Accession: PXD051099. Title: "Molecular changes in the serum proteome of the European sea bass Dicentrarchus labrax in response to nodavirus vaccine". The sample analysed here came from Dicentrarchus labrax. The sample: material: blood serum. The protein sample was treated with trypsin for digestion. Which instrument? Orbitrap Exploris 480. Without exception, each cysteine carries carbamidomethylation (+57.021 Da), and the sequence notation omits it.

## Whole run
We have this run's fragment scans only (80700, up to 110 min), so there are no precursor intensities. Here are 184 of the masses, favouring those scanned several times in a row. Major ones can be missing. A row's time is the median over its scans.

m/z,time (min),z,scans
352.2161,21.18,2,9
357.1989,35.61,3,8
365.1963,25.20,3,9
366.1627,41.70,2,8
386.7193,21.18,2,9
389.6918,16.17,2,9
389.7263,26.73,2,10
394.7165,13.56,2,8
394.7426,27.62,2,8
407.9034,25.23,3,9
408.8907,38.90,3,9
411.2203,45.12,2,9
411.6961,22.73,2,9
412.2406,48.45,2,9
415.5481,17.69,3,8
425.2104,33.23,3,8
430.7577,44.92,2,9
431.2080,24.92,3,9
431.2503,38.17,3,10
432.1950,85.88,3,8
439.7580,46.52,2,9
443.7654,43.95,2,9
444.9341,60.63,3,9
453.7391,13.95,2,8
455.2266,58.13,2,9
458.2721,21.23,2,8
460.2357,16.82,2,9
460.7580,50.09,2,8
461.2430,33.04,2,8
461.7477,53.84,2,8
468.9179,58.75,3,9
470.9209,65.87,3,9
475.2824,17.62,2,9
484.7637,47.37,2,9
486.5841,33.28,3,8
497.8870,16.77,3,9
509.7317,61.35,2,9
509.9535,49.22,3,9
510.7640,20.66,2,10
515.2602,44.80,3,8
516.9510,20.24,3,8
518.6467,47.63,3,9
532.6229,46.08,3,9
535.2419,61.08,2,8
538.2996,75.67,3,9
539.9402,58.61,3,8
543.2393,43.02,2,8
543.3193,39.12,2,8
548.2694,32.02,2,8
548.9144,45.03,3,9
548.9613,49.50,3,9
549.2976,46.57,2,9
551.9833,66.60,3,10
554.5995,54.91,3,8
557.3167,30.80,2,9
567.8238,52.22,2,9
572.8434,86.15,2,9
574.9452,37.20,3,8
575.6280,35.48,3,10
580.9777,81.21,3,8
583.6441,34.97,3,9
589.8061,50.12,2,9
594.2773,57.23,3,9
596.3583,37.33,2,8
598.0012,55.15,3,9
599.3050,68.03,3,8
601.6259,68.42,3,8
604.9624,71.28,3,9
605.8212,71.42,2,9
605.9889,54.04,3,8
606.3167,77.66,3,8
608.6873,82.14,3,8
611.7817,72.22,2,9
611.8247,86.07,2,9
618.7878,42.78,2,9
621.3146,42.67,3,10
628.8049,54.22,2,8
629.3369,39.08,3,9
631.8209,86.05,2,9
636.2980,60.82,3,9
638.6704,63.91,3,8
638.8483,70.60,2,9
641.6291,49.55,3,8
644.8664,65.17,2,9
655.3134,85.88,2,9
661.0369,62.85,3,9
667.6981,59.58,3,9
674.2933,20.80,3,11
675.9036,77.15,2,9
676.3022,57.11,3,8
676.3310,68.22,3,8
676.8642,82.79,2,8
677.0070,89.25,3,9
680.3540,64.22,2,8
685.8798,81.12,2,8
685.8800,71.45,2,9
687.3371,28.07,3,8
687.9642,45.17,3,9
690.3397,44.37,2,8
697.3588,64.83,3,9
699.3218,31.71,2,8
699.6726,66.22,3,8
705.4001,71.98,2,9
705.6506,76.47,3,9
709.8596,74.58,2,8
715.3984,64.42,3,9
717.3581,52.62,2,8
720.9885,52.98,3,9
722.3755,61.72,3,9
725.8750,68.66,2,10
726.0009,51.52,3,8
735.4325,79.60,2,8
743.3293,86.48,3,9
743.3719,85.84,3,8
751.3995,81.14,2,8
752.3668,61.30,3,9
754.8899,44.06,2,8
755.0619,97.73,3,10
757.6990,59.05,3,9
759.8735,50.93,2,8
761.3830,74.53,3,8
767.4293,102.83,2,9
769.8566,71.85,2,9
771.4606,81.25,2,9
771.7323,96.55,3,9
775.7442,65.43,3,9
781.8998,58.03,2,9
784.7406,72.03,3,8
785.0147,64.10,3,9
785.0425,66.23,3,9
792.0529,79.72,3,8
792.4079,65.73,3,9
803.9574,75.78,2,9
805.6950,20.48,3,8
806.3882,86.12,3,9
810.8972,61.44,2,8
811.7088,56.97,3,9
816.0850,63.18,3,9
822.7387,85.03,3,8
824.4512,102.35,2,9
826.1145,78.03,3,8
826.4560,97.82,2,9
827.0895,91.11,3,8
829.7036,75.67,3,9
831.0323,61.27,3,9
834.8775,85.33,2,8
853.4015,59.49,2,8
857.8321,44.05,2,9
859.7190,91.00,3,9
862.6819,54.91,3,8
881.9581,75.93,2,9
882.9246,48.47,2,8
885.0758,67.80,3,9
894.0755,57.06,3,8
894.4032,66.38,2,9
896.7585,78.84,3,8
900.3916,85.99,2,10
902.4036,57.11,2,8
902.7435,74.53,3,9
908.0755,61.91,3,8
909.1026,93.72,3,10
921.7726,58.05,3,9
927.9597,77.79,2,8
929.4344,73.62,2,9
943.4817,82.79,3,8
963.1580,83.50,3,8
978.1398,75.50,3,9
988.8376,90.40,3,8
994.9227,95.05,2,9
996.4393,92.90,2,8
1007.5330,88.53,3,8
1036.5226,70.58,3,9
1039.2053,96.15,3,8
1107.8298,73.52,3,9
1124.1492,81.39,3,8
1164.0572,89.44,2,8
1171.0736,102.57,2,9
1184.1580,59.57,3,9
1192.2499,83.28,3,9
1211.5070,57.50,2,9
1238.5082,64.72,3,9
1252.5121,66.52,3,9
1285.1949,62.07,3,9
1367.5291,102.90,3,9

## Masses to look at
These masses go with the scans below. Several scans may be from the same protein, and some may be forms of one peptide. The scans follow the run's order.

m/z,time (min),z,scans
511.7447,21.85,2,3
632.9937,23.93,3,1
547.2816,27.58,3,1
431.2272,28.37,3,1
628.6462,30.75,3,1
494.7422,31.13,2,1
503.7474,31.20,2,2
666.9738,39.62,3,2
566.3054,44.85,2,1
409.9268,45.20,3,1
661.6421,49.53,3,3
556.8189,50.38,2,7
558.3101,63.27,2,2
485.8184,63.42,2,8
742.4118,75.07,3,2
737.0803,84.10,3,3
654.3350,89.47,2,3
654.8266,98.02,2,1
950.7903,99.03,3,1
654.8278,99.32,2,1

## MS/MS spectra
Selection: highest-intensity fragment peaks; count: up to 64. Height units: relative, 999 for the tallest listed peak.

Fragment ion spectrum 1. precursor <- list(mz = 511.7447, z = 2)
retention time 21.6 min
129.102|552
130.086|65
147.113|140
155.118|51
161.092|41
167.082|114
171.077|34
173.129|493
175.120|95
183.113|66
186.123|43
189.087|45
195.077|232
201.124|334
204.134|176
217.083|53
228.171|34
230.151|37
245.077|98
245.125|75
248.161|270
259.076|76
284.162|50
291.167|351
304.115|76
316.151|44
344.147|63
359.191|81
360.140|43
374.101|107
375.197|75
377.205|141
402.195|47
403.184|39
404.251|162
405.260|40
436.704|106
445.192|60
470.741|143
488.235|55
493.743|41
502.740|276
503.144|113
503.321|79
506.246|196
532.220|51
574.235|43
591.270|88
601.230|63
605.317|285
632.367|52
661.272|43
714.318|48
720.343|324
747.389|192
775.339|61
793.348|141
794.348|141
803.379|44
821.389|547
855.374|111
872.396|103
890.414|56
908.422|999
Peak identities: 147.113 is y1 +K, 204.134 is y2 +G, 291.167 is y3 +S, 404.251 is y4 +L, 503.321 is y5 +V, 632.367 is y6 +E, 747.389 is y7 +D, 129.102 is y1-H2O, 130.086 is y1-NH3, 186.123 is y2-H2O, 259.076 is b2-NH3, 374.101 is b3-NH3, 503.144 is b4-NH3, 601.230 is b5-H2O, 714.318 is b6-H2O, 502.740 is precursor-H2O^2, 344.147 is internal DEV
Interpretation: QM(ox)DEVLSGK, very high, 99%
Source protein: Sex hormone-binding globulin (shbg, Q5MNV9)

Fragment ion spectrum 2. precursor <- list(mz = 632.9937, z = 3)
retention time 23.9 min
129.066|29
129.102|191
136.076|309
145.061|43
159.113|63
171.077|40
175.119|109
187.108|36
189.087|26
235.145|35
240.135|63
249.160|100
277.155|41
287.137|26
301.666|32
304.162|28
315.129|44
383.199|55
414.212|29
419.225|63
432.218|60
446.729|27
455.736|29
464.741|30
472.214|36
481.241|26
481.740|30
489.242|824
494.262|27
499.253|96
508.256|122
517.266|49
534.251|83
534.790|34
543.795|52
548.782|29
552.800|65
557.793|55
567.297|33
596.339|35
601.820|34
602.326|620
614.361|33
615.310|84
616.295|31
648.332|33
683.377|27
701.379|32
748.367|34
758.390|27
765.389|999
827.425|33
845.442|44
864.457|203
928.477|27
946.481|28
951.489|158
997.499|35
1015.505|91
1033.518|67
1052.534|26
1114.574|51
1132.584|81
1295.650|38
Peak identities: 175.119 is y1 +R, 304.162 is y2 +E, 432.218 is y3 +Q, 489.242 is y4 +G, 602.326 is y5 +L, 301.666 is y5^2, 765.389 is y6 +Y, 383.199 is y6^2, 864.457 is y7 +V, 951.489 is y8 +S, 1052.534 is y9 +T, 701.379 is b6, 845.442 is b8 +GS, 946.481 is b9 +T, 1033.518 is b10 +S, 517.266 is b10^2, 1132.584 is b11 +V, 1295.650 is b12 +Y, 648.332 is b12^2, 287.137 is y2-NH3, 414.212 is y3-H2O, 472.214 is y4-NH3, 748.367 is y6-NH3, 240.135 is b2-H2O, 596.339 is b5-H2O, 683.377 is b6-H2O, 827.425 is b8-H2O, 928.477 is b9-H2O, 464.741 is b9-H2O^2, 1015.505 is b10-H2O, 508.256 is b10-H2O^2, 1114.574 is b11-H2O, 557.793 is b11-H2O^2, 145.061 is internal SG, 159.113 is internal VS-CO, 171.077 is internal ST-H2O, 187.108 is internal VS, 189.087 is internal ST, 249.160 is internal YL-CO, 277.155 is internal YL, 315.129 is internal GQE, 136.076 is Y immonium
Interpretation: EKKEVSGSTSVYLGQER, very high, 99%
Source protein: Sex hormone-binding globulin (shbg, Q5MNV9)

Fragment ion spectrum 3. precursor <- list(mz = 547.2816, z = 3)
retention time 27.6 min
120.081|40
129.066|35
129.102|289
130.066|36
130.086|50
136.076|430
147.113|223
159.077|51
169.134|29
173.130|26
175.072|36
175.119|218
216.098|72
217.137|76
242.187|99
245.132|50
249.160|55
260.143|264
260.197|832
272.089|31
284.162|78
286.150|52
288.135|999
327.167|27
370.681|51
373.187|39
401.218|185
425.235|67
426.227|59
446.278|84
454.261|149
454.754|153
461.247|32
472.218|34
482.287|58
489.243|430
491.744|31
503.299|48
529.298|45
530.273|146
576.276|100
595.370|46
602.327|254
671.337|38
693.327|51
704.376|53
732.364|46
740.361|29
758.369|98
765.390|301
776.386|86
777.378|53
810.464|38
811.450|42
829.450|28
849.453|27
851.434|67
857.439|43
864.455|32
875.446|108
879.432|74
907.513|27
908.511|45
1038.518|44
Against scan 2, the neutral mass is about 257.14 Da lighter. The peaks in common include that scan's y1, y4, y5, y6 and y7. Moved by the same mass: that scan's b10 to 776.386 (b8 here), b11 to 875.446 (b9 here), b12 to 1038.518 (b10 here).
Peak identities: 175.119 is y1 +R, 489.243 is y4 +GQE, 602.327 is y5 +L, 765.390 is y6 +Y, 864.455 is y7 +V, 776.386 is b8, 875.446 is b9 +V, 1038.518 is b10 +Y, 286.150 is y2-H2O, 472.218 is y4-NH3, 671.337 is b7-H2O, 758.369 is b8-H2O, 857.439 is b9-H2O, 136.076 is Y immonium
Interpretation: KEVSGSTSVYLGQER, high, 90%
Source protein: Sex hormone-binding globulin (shbg, Q5MNV9)

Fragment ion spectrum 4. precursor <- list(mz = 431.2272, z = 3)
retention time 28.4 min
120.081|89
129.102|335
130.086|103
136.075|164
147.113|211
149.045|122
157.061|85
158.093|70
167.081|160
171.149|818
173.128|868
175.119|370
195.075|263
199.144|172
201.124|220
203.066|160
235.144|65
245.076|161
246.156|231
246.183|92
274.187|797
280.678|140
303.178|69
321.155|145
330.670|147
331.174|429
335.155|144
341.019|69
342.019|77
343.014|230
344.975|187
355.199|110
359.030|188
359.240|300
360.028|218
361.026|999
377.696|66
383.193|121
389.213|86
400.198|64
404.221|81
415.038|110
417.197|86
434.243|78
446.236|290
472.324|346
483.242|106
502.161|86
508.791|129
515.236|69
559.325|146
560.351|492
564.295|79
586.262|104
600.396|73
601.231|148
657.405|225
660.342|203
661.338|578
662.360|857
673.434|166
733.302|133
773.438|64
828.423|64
Peak identities: 175.119 is y1 +R, 560.351 is y5, 280.678 is y5^2, 673.434 is y6 +L, 508.791 is y9^2 +DEV, 158.093 is y1-NH3, 502.161 is b4-H2O, 601.231 is b5-H2O
Interpretation: QM(ox)DEVLSGKLR, high, 90%
Source protein: Sex hormone-binding globulin (shbg, Q5MNV9)

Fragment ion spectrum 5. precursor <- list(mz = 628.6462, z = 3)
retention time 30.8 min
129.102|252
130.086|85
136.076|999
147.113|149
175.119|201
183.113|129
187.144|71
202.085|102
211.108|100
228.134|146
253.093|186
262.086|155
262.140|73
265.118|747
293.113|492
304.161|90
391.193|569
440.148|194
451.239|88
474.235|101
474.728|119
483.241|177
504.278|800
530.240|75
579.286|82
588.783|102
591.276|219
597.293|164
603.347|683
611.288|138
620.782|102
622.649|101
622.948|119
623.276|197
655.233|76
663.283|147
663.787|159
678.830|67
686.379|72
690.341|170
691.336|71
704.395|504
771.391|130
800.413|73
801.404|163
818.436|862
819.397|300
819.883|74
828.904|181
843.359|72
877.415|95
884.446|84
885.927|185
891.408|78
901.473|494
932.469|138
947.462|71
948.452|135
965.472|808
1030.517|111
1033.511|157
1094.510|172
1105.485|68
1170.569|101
Peak identities: 147.113 is y1 +K, 262.140 is y2 +D, 591.276 is y5 +SNQ, 690.341 is y6 +V, 932.469 is y8 +LE, 1033.511 is y9 +T, 1170.569 is y10 +H, 678.830 is y11^2 +W, 771.391 is y13^2 +GK, 828.904 is y14^2 +D, 885.927 is y15^2 +N, 228.134 is b2 +LN, 129.102 is y1-H2O, 130.086 is y1-NH3, 877.415 is y15-NH3^2, 211.108 is b2-NH3, 622.649 is precursor-H2O^3
Interpretation: LNDGKWHTLEVSNQDK, very high, 99%
Source protein: Sex hormone-binding globulin (shbg, Q5MNV9)

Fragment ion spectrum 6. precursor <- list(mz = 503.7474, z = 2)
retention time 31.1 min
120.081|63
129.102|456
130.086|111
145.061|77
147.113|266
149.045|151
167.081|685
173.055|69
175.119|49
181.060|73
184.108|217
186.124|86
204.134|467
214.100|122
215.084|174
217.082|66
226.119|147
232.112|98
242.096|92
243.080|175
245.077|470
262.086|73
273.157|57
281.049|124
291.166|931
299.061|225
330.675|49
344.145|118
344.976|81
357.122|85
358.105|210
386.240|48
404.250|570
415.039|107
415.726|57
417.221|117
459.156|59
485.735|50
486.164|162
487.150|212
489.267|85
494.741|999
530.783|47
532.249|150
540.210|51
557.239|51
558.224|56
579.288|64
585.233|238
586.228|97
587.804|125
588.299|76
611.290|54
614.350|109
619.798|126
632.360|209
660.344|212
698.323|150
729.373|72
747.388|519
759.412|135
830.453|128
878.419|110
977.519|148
Relative to scan 1, the neutral mass is about 15.99 Da lighter. Recurring here: that scan's y1, y2, y3, y4, y6 and y7.
Peak identities: 147.113 is y1 +K, 204.134 is y2 +G, 291.166 is y3 +S, 404.250 is y4 +L, 632.360 is y6 +EV, 747.388 is y7 +D, 129.102 is y1-H2O, 130.086 is y1-NH3, 186.124 is y2-H2O, 273.157 is y3-H2O, 386.240 is y4-H2O, 614.350 is y6-H2O, 729.373 is y7-H2O, 242.096 is b2-H2O, 243.080 is b2-NH3, 357.122 is b3-H2O, 358.105 is b3-NH3, 486.164 is b4-H2O, 487.150 is b4-NH3, 585.233 is b5-H2O, 698.323 is b6-H2O, 232.112 is a2, 494.741 is precursor-H2O^2, 145.061 is internal SG, 217.082 is internal DE-CO, 245.077 is internal DE, 344.145 is internal DEV
Interpretation: QMDEVLSGK, very high, 99%
Source protein: Sex hormone-binding globulin (shbg, Q5MNV9)

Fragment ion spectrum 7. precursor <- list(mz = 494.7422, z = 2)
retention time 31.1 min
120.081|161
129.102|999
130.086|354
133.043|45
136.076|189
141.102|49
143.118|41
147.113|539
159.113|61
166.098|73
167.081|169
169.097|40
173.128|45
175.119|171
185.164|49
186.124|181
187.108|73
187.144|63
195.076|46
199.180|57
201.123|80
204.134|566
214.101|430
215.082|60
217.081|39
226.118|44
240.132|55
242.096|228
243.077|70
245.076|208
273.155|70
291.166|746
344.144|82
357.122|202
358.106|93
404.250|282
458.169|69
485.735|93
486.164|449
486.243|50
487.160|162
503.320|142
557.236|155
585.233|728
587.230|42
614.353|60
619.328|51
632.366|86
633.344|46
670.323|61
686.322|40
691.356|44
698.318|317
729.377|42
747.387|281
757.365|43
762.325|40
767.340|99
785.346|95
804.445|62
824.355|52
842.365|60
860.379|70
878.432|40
Peak identities: none made
Interpretation: unknown

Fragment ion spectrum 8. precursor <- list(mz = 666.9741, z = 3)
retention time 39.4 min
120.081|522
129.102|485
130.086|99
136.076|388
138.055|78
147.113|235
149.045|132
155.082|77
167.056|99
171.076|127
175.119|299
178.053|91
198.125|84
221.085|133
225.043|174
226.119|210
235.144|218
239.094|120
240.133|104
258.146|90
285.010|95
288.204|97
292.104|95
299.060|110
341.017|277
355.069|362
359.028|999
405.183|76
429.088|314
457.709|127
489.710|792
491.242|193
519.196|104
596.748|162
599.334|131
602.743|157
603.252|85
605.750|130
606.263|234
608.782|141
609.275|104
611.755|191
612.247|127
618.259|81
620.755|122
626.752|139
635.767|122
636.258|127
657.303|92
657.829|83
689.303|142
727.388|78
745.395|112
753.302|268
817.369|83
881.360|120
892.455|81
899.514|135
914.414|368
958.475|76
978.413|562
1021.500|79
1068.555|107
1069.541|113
Peak identities: 175.119 is y1 +R, 491.242 is y4 +GCV, 606.263 is y5 +D, 753.302 is y6 +M(ox), 881.360 is y7 +Q, 978.413 is y8 +P, 489.710 is y8^2, 258.146 is b2 +EK, 405.183 is b3 +M(ox), 745.395 is b6 +IVQ, 892.455 is b7 +F, 1021.500 is b8 +E, 689.303 is y6-CH4SO, 914.414 is y8-CH4SO, 457.709 is y8-CH4SO^2, 240.133 is b2-H2O, 727.388 is b6-H2O, 120.081 is F immonium
Interpretation: EKM(ox)IVQFEPQM(ox)DGCVR, very high, 99%
Source protein: Sex hormone-binding globulin (shbg, Q5MNV9)

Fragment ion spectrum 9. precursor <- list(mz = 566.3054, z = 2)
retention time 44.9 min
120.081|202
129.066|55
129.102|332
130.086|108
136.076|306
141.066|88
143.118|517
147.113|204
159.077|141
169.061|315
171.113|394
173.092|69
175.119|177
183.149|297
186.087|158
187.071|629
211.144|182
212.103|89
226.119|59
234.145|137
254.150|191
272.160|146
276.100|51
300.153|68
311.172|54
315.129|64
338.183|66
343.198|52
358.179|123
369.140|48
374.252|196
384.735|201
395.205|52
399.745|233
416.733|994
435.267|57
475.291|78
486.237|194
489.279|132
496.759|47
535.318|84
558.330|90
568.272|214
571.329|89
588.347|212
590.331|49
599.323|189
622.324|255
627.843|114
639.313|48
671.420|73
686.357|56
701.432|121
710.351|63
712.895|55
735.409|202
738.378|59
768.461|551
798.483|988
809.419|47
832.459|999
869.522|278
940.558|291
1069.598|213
Peak identities: 147.113 is y1 +K, 234.145 is y2 +S, 475.291 is y4 +QI, 622.324 is y5 +M(ox), 735.409 is y6 +L, 832.459 is y7 +P, 416.733 is y7^2, 187.071 is b2 +EG, 300.153 is b3 +I, 129.102 is y1-H2O, 130.086 is y1-NH3, 768.461 is y7-CH4SO, 384.735 is y7-CH4SO^2, 169.061 is b2-H2O, 639.313 is b6-H2O, 159.077 is a2, 272.160 is a3, 358.179 is internal PLM(ox), 486.237 is internal PLM(ox)Q, 599.323 is internal PLM(ox)QI, 686.357 is internal PLM(ox)QIS
Interpretation: EGIPLM(ox)QISK, very high, 99%
Source protein: Sex hormone-binding globulin (shbg, Q5MNV9)
Probable second peptide in the scan: VATGLGQEAAPLVDKAR, 3+, precursor 565.98. Ions: 171.113 is b2, 175.119 is y1, 374.252 is y3, 489.279 is y4, 588.347 is y5, 701.432 is y6, 798.483 is y7, 869.522 is y8, 940.558 is y9, 1069.598 is y10

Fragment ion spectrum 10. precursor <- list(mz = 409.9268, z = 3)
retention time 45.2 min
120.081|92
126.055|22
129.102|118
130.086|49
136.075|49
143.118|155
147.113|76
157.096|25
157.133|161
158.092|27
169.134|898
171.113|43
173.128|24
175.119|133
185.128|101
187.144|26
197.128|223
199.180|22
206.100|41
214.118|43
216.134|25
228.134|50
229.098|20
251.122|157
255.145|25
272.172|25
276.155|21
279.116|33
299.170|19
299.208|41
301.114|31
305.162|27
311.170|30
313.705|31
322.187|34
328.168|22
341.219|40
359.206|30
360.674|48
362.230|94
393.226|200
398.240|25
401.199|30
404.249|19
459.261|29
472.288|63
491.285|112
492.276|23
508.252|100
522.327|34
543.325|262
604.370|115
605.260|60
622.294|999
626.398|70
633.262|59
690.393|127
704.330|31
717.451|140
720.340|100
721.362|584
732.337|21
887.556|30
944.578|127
Peak identities: 147.113 is y1 +K, 276.155 is y2 +E, 404.249 is y3 +K, 491.285 is y4 +S, 604.370 is y5 +I, 717.451 is y6 +L, 887.556 is y8 +GI, 944.578 is y9 +G, 522.327 is y10^2 +V, 185.128 is b2 +LA, 341.219 is b4 +VG, 398.240 is b5 +G, 129.102 is y1-H2O, 130.086 is y1-NH3, 157.133 is a2
Interpretation: LAVGGILISKEK, very high, 99%
Source protein: Sex hormone-binding globulin (shbg, Q5MNV9)

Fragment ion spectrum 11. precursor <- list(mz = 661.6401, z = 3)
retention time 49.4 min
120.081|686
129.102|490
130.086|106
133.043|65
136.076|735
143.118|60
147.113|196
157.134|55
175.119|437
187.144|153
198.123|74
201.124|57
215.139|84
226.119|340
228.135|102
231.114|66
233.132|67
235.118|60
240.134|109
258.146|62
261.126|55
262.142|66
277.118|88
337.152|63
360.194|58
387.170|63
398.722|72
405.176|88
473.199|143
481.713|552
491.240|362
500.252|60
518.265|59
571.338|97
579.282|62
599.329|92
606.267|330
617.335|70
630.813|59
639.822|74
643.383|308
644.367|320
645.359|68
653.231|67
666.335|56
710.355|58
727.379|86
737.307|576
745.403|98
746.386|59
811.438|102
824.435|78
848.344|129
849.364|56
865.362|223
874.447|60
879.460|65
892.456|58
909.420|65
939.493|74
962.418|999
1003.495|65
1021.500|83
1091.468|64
Relative to scan 8, this peptide measures about 16.00 Da lighter. The peaks in common include that scan's b2, b3, b7, b8, y1, y4 and y5. Moved by the same mass, divided by the ion's charge: that scan's y6 to 737.307, y7 to 865.362, y8 to 962.418, y8^2 to 481.713.
Peak identities: 175.119 is y1 +R, 491.240 is y4 +GCV, 606.267 is y5 +D, 737.307 is y6 +M, 865.362 is y7 +Q, 962.418 is y8 +P, 481.713 is y8^2, 1091.468 is y9 +E, 258.146 is b2 +EK, 405.176 is b3 +M(ox), 518.265 is b4 +I, 617.335 is b5 +V, 892.456 is b7 +QF, 1021.500 is b8 +E, 848.344 is y7-NH3, 473.199 is y8-NH3^2, 240.134 is b2-H2O, 387.170 is b3-H2O, 500.252 is b4-H2O, 599.329 is b5-H2O, 727.379 is b6-H2O, 874.447 is b7-H2O, 1003.495 is b8-H2O, 198.123 is internal PQ-CO, 226.119 is internal PQ, 228.135 is internal VQ, 233.132 is internal M(ox)I-CO, 261.126 is internal M(ox)I, 277.118 is internal FE, 360.194 is internal M(ox)IV, 120.081 is F immonium, 133.043 is C(cam) immonium
Interpretation: EKM(ox)IVQFEPQMDGCVR, very high, 99%
Source protein: Sex hormone-binding globulin (shbg, Q5MNV9)

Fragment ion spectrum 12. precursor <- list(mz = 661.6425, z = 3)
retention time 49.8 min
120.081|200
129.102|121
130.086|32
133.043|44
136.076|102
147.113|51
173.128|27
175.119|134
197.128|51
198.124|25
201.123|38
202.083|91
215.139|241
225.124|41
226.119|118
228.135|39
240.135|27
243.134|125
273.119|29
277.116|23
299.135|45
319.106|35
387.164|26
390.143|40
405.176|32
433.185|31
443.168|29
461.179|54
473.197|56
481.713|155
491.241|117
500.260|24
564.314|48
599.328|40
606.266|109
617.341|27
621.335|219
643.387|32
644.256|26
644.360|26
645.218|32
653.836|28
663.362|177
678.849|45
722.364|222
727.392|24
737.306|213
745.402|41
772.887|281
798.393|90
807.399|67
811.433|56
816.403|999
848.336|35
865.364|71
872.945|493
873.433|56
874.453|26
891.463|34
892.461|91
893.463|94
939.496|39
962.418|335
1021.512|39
Same precursor as scan 11 and at about the same time. Recurring here: scan 11's b8, y1, y4, y5, y6, y7, y8 and y8^2.
Peak identities: 175.119 is y1 +R, 491.241 is y4 +GCV, 606.266 is y5 +D, 737.306 is y6 +M, 865.364 is y7 +Q, 433.185 is y7^2, 962.418 is y8 +P, 481.713 is y8^2, 405.176 is b3 +EKM(ox), 617.341 is b5 +IV, 892.461 is b7 +QF, 1021.512 is b8 +E, 848.336 is y7-NH3, 473.197 is y8-NH3^2, 240.135 is b2-H2O, 387.164 is b3-H2O, 500.260 is b4-H2O, 599.328 is b5-H2O, 874.453 is b7-H2O, 120.081 is F immonium, 133.043 is C(cam) immonium, 893.463 is b7 13C
Interpretation: EKM(ox)IVQFEPQMDGCVR, very high, 99%
Source protein: Sex hormone-binding globulin (shbg, Q5MNV9)

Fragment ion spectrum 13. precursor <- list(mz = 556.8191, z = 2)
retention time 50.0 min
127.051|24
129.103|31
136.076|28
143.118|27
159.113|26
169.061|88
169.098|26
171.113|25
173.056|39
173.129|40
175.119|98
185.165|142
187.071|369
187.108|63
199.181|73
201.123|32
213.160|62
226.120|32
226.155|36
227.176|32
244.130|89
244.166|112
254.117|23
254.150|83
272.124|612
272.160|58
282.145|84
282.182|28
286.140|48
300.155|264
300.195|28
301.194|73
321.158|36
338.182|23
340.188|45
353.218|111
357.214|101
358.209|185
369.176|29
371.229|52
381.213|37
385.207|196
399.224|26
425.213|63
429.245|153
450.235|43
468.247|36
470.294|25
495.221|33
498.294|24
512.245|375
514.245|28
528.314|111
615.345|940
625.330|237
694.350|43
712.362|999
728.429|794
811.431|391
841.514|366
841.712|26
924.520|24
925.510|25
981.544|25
Peak identities: 244.166 is y2 +PK, 358.209 is y4 +GG, 429.245 is y5 +A, 528.314 is y6 +V, 615.345 is y7 +S, 728.429 is y8 +I, 841.514 is y9 +L, 173.056 is b2 +GD, 272.124 is b3 +V, 385.207 is b4 +L, 498.294 is b5 +I, 129.103 is y1-H2O, 226.155 is y2-H2O, 254.117 is b3-H2O, 244.130 is a3, 357.214 is a4, 470.294 is a5, 143.118 is internal VA-CO, 159.113 is internal SV-CO, 169.098 is internal SV-H2O, 171.113 is internal VA, 173.129 is internal IS-CO, 185.165 is internal VL-CO, 187.108 is internal SV, 199.181 is internal LI-CO, 201.123 is internal IS, 213.160 is internal VL, 227.176 is internal LI, 371.229 is internal ISVA
Interpretation: GDVLISVAGGPK, very high, 99%
Source protein: Sex hormone-binding globulin (shbg, Q5MNV9)
Probable second peptide in the scan: EGLVSISSYR, 2+, precursor 555.79. Ions: 175.119 is y1, 187.071 is b2, 300.155 is b3, 338.182 is y2, 399.224 is b4, 425.213 is y3, 512.245 is y4, 625.330 is y5, 712.362 is y6, 811.431 is y7, 924.520 is y8

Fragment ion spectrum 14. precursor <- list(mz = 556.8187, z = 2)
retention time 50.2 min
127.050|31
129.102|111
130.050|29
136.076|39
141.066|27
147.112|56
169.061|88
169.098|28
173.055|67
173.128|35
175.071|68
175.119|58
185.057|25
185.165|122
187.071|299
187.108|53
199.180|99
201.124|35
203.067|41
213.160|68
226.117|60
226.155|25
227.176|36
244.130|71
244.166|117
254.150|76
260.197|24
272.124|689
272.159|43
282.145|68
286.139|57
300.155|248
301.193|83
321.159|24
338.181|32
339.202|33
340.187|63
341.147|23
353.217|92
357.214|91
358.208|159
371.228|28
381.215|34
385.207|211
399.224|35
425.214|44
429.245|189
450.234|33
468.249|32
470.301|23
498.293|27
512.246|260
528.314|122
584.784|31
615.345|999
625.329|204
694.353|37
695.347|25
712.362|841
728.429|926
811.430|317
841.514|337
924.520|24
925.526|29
The same precursor as scan 13 and at about the same time. Recurring here: that scan's b5, y2, y4, y5, y6, y7, y8 and y9.
Peak identities: 147.112 is y1 +K, 244.166 is y2 +P, 358.208 is y4 +GG, 429.245 is y5 +A, 528.314 is y6 +V, 615.345 is y7 +S, 728.429 is y8 +I, 841.514 is y9 +L, 173.055 is b2 +GD, 272.124 is b3 +V, 385.207 is b4 +L, 498.293 is b5 +I, 129.102 is y1-H2O, 226.155 is y2-H2O, 244.130 is a3, 357.214 is a4, 169.098 is internal SV-H2O, 173.128 is internal IS-CO, 185.165 is internal VL-CO, 187.108 is internal SV, 199.180 is internal LI-CO, 201.124 is internal IS, 213.160 is internal VL, 227.176 is internal LI, 371.228 is internal ISVA
Interpretation: GDVLISVAGGPK, very high, 99%
Source protein: Sex hormone-binding globulin (shbg, Q5MNV9)
Probable second peptide in the scan: EGLVSISSYR, 2+, precursor 555.79. Ions: 175.119 is y1, 187.071 is b2, 300.155 is b3, 338.181 is y2, 399.224 is b4, 425.214 is y3, 512.246 is y4, 625.329 is y5, 712.362 is y6, 811.430 is y7, 924.520 is y8

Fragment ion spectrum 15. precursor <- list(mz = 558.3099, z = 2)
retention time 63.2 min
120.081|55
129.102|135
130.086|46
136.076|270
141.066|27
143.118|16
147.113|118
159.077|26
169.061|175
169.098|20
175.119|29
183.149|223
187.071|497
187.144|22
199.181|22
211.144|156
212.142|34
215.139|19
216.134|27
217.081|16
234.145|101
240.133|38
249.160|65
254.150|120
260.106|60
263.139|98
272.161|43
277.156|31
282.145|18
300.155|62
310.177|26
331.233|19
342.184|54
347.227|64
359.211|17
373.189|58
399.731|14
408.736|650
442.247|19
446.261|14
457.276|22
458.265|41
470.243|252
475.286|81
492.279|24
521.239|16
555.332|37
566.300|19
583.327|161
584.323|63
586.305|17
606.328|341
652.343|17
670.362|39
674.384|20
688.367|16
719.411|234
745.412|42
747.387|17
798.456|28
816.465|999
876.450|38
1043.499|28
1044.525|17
Compared with scan 9, the neutral mass is about 15.99 Da lighter. The peaks in common include that scan's b2, b3, y1, y2 and y4. Shifted by that mass, divided by the ion's charge: scan 9's y5 to 606.328, y6 to 719.411, y7 to 816.465, y7^2 to 408.736.
Peak identities: 147.113 is y1 +K, 234.145 is y2 +S, 347.227 is y3 +I, 475.286 is y4 +Q, 606.328 is y5 +M, 719.411 is y6 +L, 816.465 is y7 +P, 408.736 is y7^2, 187.071 is b2 +EG, 300.155 is b3 +I, 129.102 is y1-H2O, 130.086 is y1-NH3, 216.134 is y2-H2O, 457.276 is y4-H2O, 458.265 is y4-NH3, 798.456 is y7-H2O, 399.731 is y7-H2O^2, 169.061 is b2-H2O, 282.145 is b3-H2O, 492.279 is b5-H2O, 159.077 is a2, 272.161 is a3, 183.149 is internal IP-CO, 211.144 is internal IP, 260.106 is internal MQ, 342.184 is internal PLM, 373.189 is internal LMQ, 470.243 is internal PLMQ, 583.327 is internal PLMQI, 670.362 is internal PLMQIS
Interpretation: EGIPLMQISK, very high, 99%
Source protein: Sex hormone-binding globulin (shbg, Q5MNV9)

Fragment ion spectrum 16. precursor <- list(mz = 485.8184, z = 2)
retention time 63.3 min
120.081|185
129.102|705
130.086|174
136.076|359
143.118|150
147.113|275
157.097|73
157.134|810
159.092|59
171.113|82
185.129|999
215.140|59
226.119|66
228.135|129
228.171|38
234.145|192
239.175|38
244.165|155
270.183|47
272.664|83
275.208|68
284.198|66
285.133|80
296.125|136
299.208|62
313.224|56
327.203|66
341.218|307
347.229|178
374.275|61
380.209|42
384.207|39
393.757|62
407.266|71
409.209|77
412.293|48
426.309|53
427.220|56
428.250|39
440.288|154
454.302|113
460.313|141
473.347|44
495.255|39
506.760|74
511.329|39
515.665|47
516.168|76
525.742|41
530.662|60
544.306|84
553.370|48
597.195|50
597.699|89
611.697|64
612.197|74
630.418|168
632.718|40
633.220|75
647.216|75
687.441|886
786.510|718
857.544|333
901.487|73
Compared with scan 10, the neutral mass is about 257.14 Da lighter. Shared peaks include that scan's b2, b4 and y1. Moved by the same mass: scan 10's y4 to 234.145 (y2 here), y5 to 347.229 (y3 here), y6 to 460.313 (y4 here), y8 to 630.418 (y6 here), y9 to 687.441 (y7 here).
Peak identities: 147.113 is y1 +K, 234.145 is y2 +S, 347.229 is y3 +I, 460.313 is y4 +L, 630.418 is y6 +GI, 687.441 is y7 +G, 786.510 is y8 +V, 393.757 is y8^2, 857.544 is y9 +A, 185.129 is b2 +LA, 284.198 is b3 +V, 341.218 is b4 +G, 511.329 is b6 +GI, 129.102 is y1-H2O, 130.086 is y1-NH3, 157.134 is a2, 313.224 is a4, 143.118 is internal AV-CO, 157.097 is internal VG, 171.113 is internal AV, 228.135 is internal AVG, 327.203 is internal VGGI
Interpretation: LAVGGILISK, very high, 99%
Source protein: Sex hormone-binding globulin (shbg, Q5MNV9)

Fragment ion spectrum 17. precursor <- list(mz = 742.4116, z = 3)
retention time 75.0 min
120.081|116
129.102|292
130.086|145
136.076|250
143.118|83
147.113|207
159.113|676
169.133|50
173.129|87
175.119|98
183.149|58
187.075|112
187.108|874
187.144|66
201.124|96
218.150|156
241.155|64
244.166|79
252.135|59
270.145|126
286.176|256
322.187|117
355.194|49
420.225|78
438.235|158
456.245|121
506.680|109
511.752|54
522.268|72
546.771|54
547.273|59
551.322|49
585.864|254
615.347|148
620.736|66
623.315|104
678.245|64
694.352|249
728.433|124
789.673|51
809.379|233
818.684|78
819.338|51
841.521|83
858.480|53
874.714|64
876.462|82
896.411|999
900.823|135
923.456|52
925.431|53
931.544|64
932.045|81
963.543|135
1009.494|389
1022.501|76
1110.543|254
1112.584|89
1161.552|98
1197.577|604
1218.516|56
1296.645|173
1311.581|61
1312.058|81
Relative to scan 13, the neutral mass is about 1112.59 Da heavier. The peaks in common include scan 13's y2, y7, y8 and y9.
Peak identities: 147.113 is y1 +K, 244.166 is y2 +P, 615.347 is y7, 728.433 is y8 +I, 841.521 is y9 +L, 858.480 is y17^2, 963.543 is y19^2 +PL, 129.102 is y1-H2O, 130.086 is y1-NH3, 931.544 is y19-CH4SO^2, 932.045 is y19-CH4SO^2 13C
Interpretation: EGIPLM(ox)QISKGDVLISVAGGPK, high, 90%
Source protein: Sex hormone-binding globulin (shbg, Q5MNV9)

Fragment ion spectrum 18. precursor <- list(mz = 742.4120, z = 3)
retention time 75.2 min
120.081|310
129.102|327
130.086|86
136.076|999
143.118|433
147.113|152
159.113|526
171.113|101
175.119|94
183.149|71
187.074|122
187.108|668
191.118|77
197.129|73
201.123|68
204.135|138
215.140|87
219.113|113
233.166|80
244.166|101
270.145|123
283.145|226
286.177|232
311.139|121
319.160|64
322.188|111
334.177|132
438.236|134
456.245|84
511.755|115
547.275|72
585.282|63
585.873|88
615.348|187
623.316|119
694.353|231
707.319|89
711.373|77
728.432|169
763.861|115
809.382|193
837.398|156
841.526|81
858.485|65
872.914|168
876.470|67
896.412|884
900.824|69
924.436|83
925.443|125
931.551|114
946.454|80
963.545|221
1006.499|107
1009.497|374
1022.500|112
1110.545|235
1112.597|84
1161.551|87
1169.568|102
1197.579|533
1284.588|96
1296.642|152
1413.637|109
Same precursor as scan 17 and at about the same time. Recurring here: that scan's y1, y2, y7, y8, y9, y17^2 and y19^2.
Peak identities: 147.113 is y1 +K, 244.166 is y2 +P, 615.348 is y7, 728.432 is y8 +I, 841.526 is y9 +L, 858.485 is y17^2, 963.545 is y19^2 +PL, 187.074 is b2 +EG, 129.102 is y1-H2O, 130.086 is y1-NH3, 931.551 is y19-CH4SO^2
Interpretation: EGIPLM(ox)QISKGDVLISVAGGPK, high, 90%
Source protein: Sex hormone-binding globulin (shbg, Q5MNV9)

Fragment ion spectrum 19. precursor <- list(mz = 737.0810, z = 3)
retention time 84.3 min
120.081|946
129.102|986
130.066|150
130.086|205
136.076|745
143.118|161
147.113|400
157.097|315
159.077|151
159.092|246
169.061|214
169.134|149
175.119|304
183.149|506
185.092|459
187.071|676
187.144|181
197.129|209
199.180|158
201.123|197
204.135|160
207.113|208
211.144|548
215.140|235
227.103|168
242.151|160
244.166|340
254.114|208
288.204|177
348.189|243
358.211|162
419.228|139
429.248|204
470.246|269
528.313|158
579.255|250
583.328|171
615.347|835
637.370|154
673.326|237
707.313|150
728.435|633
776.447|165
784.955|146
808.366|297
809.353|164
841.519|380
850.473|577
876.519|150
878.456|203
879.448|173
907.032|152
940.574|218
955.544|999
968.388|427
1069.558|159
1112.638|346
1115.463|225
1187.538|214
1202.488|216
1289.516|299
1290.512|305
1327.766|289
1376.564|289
Against scan 17, the neutral mass is about 15.99 Da lighter. The peaks in common include scan 17's y1, y2, y7, y8 and y9. Shifted by that mass, divided by the ion's charge: that scan's y17^2 to 850.473, y19^2 to 955.544.
Peak identities: 147.113 is y1 +K, 244.166 is y2 +P, 358.211 is y4 +GG, 429.248 is y5 +A, 528.313 is y6 +V, 615.347 is y7 +S, 728.435 is y8 +I, 841.519 is y9 +L, 940.574 is y10 +V, 1112.638 is y12 +GD, 1327.766 is y14 +SK, 784.955 is y16^2 +QI, 850.473 is y17^2 +M, 907.032 is y18^2 +L, 955.544 is y19^2 +P, 637.370 is y19^3, 187.071 is b2 +EG, 129.102 is y1-H2O, 130.086 is y1-NH3, 776.447 is y16-NH3^2, 169.061 is b2-H2O, 159.077 is a2, 470.246 is internal PLMQ, 583.328 is internal PLMQI
Interpretation: EGIPLMQISKGDVLISVAGGPK, very high, 99%
Source protein: Sex hormone-binding globulin (shbg, Q5MNV9)

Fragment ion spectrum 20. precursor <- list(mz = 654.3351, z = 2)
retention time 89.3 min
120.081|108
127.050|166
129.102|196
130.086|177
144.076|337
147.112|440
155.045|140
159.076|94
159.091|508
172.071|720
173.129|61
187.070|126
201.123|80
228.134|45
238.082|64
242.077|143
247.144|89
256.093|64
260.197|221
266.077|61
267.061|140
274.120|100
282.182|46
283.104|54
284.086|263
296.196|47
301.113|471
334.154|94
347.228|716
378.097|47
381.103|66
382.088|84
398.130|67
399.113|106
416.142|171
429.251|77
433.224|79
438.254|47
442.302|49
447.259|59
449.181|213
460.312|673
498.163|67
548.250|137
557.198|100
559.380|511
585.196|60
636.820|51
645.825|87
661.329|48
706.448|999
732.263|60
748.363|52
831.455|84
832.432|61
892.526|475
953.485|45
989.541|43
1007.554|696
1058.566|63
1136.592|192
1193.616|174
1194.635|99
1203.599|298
Peak identities: 147.112 is y1 +K, 260.197 is y2 +L, 347.228 is y3 +S, 460.312 is y4 +L, 559.380 is y5 +V, 706.448 is y6 +F, 892.526 is y7 +W, 1007.554 is y8 +D, 1136.592 is y9 +E, 1193.616 is y10 +G, 172.071 is b2 +NG, 301.113 is b3 +E, 416.142 is b4 +D, 129.102 is y1-H2O, 130.086 is y1-NH3, 442.302 is y4-H2O, 438.254 is y7-NH3^2, 989.541 is y8-H2O, 155.045 is b2-NH3, 283.104 is b3-H2O, 284.086 is b3-NH3, 398.130 is b4-H2O, 399.113 is b4-NH3, 585.196 is b5-NH3, 732.263 is b6-NH3, 144.076 is a2, 645.825 is precursor-NH3^2, 159.076 is internal GE-CO, 173.129 is internal LS-CO, 187.070 is internal GE, 201.123 is internal LS, 247.144 is internal FV, 334.154 is internal WF, 433.224 is internal WFV, 447.259 is internal FVLS, 449.181 is internal DWF, 548.250 is internal DWFV, 120.081 is F immonium, 159.091 is W immonium
Interpretation: NGEDWFVLSLK, very high, 99%
Source protein: Sex hormone-binding globulin (shbg, Q5MNV9)

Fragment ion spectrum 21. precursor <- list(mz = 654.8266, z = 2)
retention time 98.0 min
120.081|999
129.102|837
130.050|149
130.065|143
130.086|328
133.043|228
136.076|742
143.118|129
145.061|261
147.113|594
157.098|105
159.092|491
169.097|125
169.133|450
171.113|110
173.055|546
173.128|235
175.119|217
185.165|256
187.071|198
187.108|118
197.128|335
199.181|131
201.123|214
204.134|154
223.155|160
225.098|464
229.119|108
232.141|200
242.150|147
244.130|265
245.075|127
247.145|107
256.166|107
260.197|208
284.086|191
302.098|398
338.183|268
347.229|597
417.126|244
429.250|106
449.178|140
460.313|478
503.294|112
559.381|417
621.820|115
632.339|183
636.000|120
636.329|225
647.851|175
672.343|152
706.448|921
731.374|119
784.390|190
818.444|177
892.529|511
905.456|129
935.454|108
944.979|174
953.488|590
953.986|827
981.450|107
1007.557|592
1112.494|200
Against scan 20, the neutral mass is about 0.98 Da heavier. Recurring here: that scan's y1, y2, y3, y4, y5, y6, y7 and y8. Moved by the same mass: that scan's b2 to 173.055, b3 to 302.098, b4 to 417.126.
Peak identities: 147.113 is y1 +K, 260.197 is y2 +L, 347.229 is y3 +S, 460.313 is y4 +L, 559.381 is y5 +V, 706.448 is y6 +F, 892.529 is y7 +W, 1007.557 is y8 +D, 173.055 is b2 +N(deam)G, 302.098 is b3 +E, 417.126 is b4 +D, 129.102 is y1-H2O, 130.086 is y1-NH3, 284.086 is b3-H2O, 145.061 is a2, 173.128 is internal LS-CO, 187.071 is internal GE, 201.123 is internal LS, 245.075 is internal ED, 247.145 is internal FV, 120.081 is F immonium, 159.092 is W immonium
Interpretation: N(deam)GEDWFVLSLK, very high, 98%
Source protein: Sex hormone-binding globulin (shbg, Q5MNV9)

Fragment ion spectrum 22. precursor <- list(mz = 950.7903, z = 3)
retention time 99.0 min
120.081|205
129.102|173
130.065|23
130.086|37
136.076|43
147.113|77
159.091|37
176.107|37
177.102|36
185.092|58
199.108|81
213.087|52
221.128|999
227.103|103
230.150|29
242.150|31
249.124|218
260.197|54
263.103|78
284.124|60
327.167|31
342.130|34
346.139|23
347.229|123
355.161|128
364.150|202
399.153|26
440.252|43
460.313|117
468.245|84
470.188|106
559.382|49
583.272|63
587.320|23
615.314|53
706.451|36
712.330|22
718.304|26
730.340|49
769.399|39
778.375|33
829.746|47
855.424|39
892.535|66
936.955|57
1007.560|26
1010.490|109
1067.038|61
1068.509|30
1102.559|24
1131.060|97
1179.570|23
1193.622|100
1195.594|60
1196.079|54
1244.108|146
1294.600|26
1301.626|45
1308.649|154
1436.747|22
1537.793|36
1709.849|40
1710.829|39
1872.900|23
Against scan 21, the neutral mass is about 1541.71 Da heavier. Recurring here: scan 21's y1, y2, y3, y4, y5, y6, y7 and y8.
Peak identities: 147.113 is y1 +K, 260.197 is y2 +L, 347.229 is y3 +S, 460.313 is y4 +L, 559.382 is y5 +V, 706.451 is y6 +F, 892.535 is y7 +W, 1007.560 is y8 +D, 1193.622 is y10 +GE, 1308.649 is y11 +N(deam), 1436.747 is y12 +K, 1537.793 is y13 +T, 769.399 is y13^2, 1709.849 is y15 +GD, 855.424 is y15^2, 1872.900 is y16 +Y, 936.955 is y16^2, 1010.490 is y17^2 +F, 1067.038 is y18^2 +I, 1102.559 is y19^2 +A, 1131.060 is y20^2 +G, 1244.108 is y22^2 +PE, 829.746 is y22^3, 1301.626 is y23^2 +D, 249.124 is b2 +TF, 364.150 is b3 +D, 718.304 is b7, 129.102 is y1-H2O, 130.086 is y1-NH3, 346.139 is b3-H2O, 221.128 is a2, 185.092 is internal DP-CO, 199.108 is internal PE-CO, 213.087 is internal DP, 227.103 is internal PE, 230.150 is internal TK, 242.150 is internal GAI, 263.103 is internal FD, 284.124 is internal PEG, 342.130 is internal DPE, 355.161 is internal PEGA, 399.153 is internal DPEG, 468.245 is internal PEGAI, 615.314 is internal PEGAIF, 120.081 is F immonium, 136.076 is Y immonium, 159.091 is W immonium
Interpretation: TFDPEGAIFYGDTKN(deam)GEDWFVLSLK, very high, 99%
Source protein: Sex hormone-binding globulin (shbg, Q5MNV9)

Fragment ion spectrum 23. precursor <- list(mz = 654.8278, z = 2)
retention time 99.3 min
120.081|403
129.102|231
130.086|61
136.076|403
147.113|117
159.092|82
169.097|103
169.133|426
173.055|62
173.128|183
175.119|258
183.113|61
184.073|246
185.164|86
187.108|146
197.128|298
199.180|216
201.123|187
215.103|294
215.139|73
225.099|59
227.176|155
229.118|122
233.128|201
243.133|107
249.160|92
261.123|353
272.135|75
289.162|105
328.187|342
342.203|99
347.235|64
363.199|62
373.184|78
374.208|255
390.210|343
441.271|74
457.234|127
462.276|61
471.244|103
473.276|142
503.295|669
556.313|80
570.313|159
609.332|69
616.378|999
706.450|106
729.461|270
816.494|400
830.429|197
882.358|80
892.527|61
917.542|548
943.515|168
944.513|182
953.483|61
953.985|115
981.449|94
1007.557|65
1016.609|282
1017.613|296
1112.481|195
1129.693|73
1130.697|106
The same precursor as scan 21. Recurring here: scan 21's b2, y1, y6, y7 and y8.
Peak identities: 147.113 is y1 +K, 706.450 is y6, 892.527 is y7 +W, 1007.557 is y8 +D, 173.055 is b2 +N(deam)G, 129.102 is y1-H2O, 130.086 is y1-NH3, 120.081 is F immonium, 159.092 is W immonium
Interpretation: N(deam)GEDWFVLSLK, high, 90%
Source protein: Sex hormone-binding globulin (shbg, Q5MNV9)

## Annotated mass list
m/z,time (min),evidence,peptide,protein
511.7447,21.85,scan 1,QM(ox)DEVLSGK,shbg
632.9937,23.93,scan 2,EKKEVSGSTSVYLGQER,shbg
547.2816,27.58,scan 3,KEVSGSTSVYLGQER,shbg
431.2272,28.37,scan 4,QM(ox)DEVLSGKLR,shbg
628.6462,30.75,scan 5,LNDGKWHTLEVSNQDK,shbg
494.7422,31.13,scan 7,unknown,-
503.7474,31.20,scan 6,QMDEVLSGK,shbg
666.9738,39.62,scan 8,EKM(ox)IVQFEPQM(ox)DGCVR,shbg
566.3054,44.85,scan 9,EGIPLM(ox)QISK,shbg
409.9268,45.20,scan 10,LAVGGILISKEK,shbg
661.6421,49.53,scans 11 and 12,EKM(ox)IVQFEPQMDGCVR,shbg
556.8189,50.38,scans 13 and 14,GDVLISVAGGPK,shbg
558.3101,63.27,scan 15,EGIPLMQISK,shbg
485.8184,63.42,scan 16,LAVGGILISK,shbg
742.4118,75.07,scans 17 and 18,EGIPLM(ox)QISKGDVLISVAGGPK,shbg
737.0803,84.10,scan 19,EGIPLMQISKGDVLISVAGGPK,shbg
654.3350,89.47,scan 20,NGEDWFVLSLK,shbg
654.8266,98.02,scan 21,N(deam)GEDWFVLSLK,shbg
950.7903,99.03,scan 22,TFDPEGAIFYGDTKN(deam)GEDWFVLSLK,shbg
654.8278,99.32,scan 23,N(deam)GEDWFVLSLK,shbg

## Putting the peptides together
- Scans 1, 2, 3, 4, 5, 6, 8, 9, 10, 11, 12, 13, 14, 15, 16, 17, 18, 19, 20, 21, 22 and 23: 13 peptides of Sex hormone-binding globulin (shbg, Q5MNV9). These scans cover residues 33-49, 76-138 and 158-194 of its 396 residues.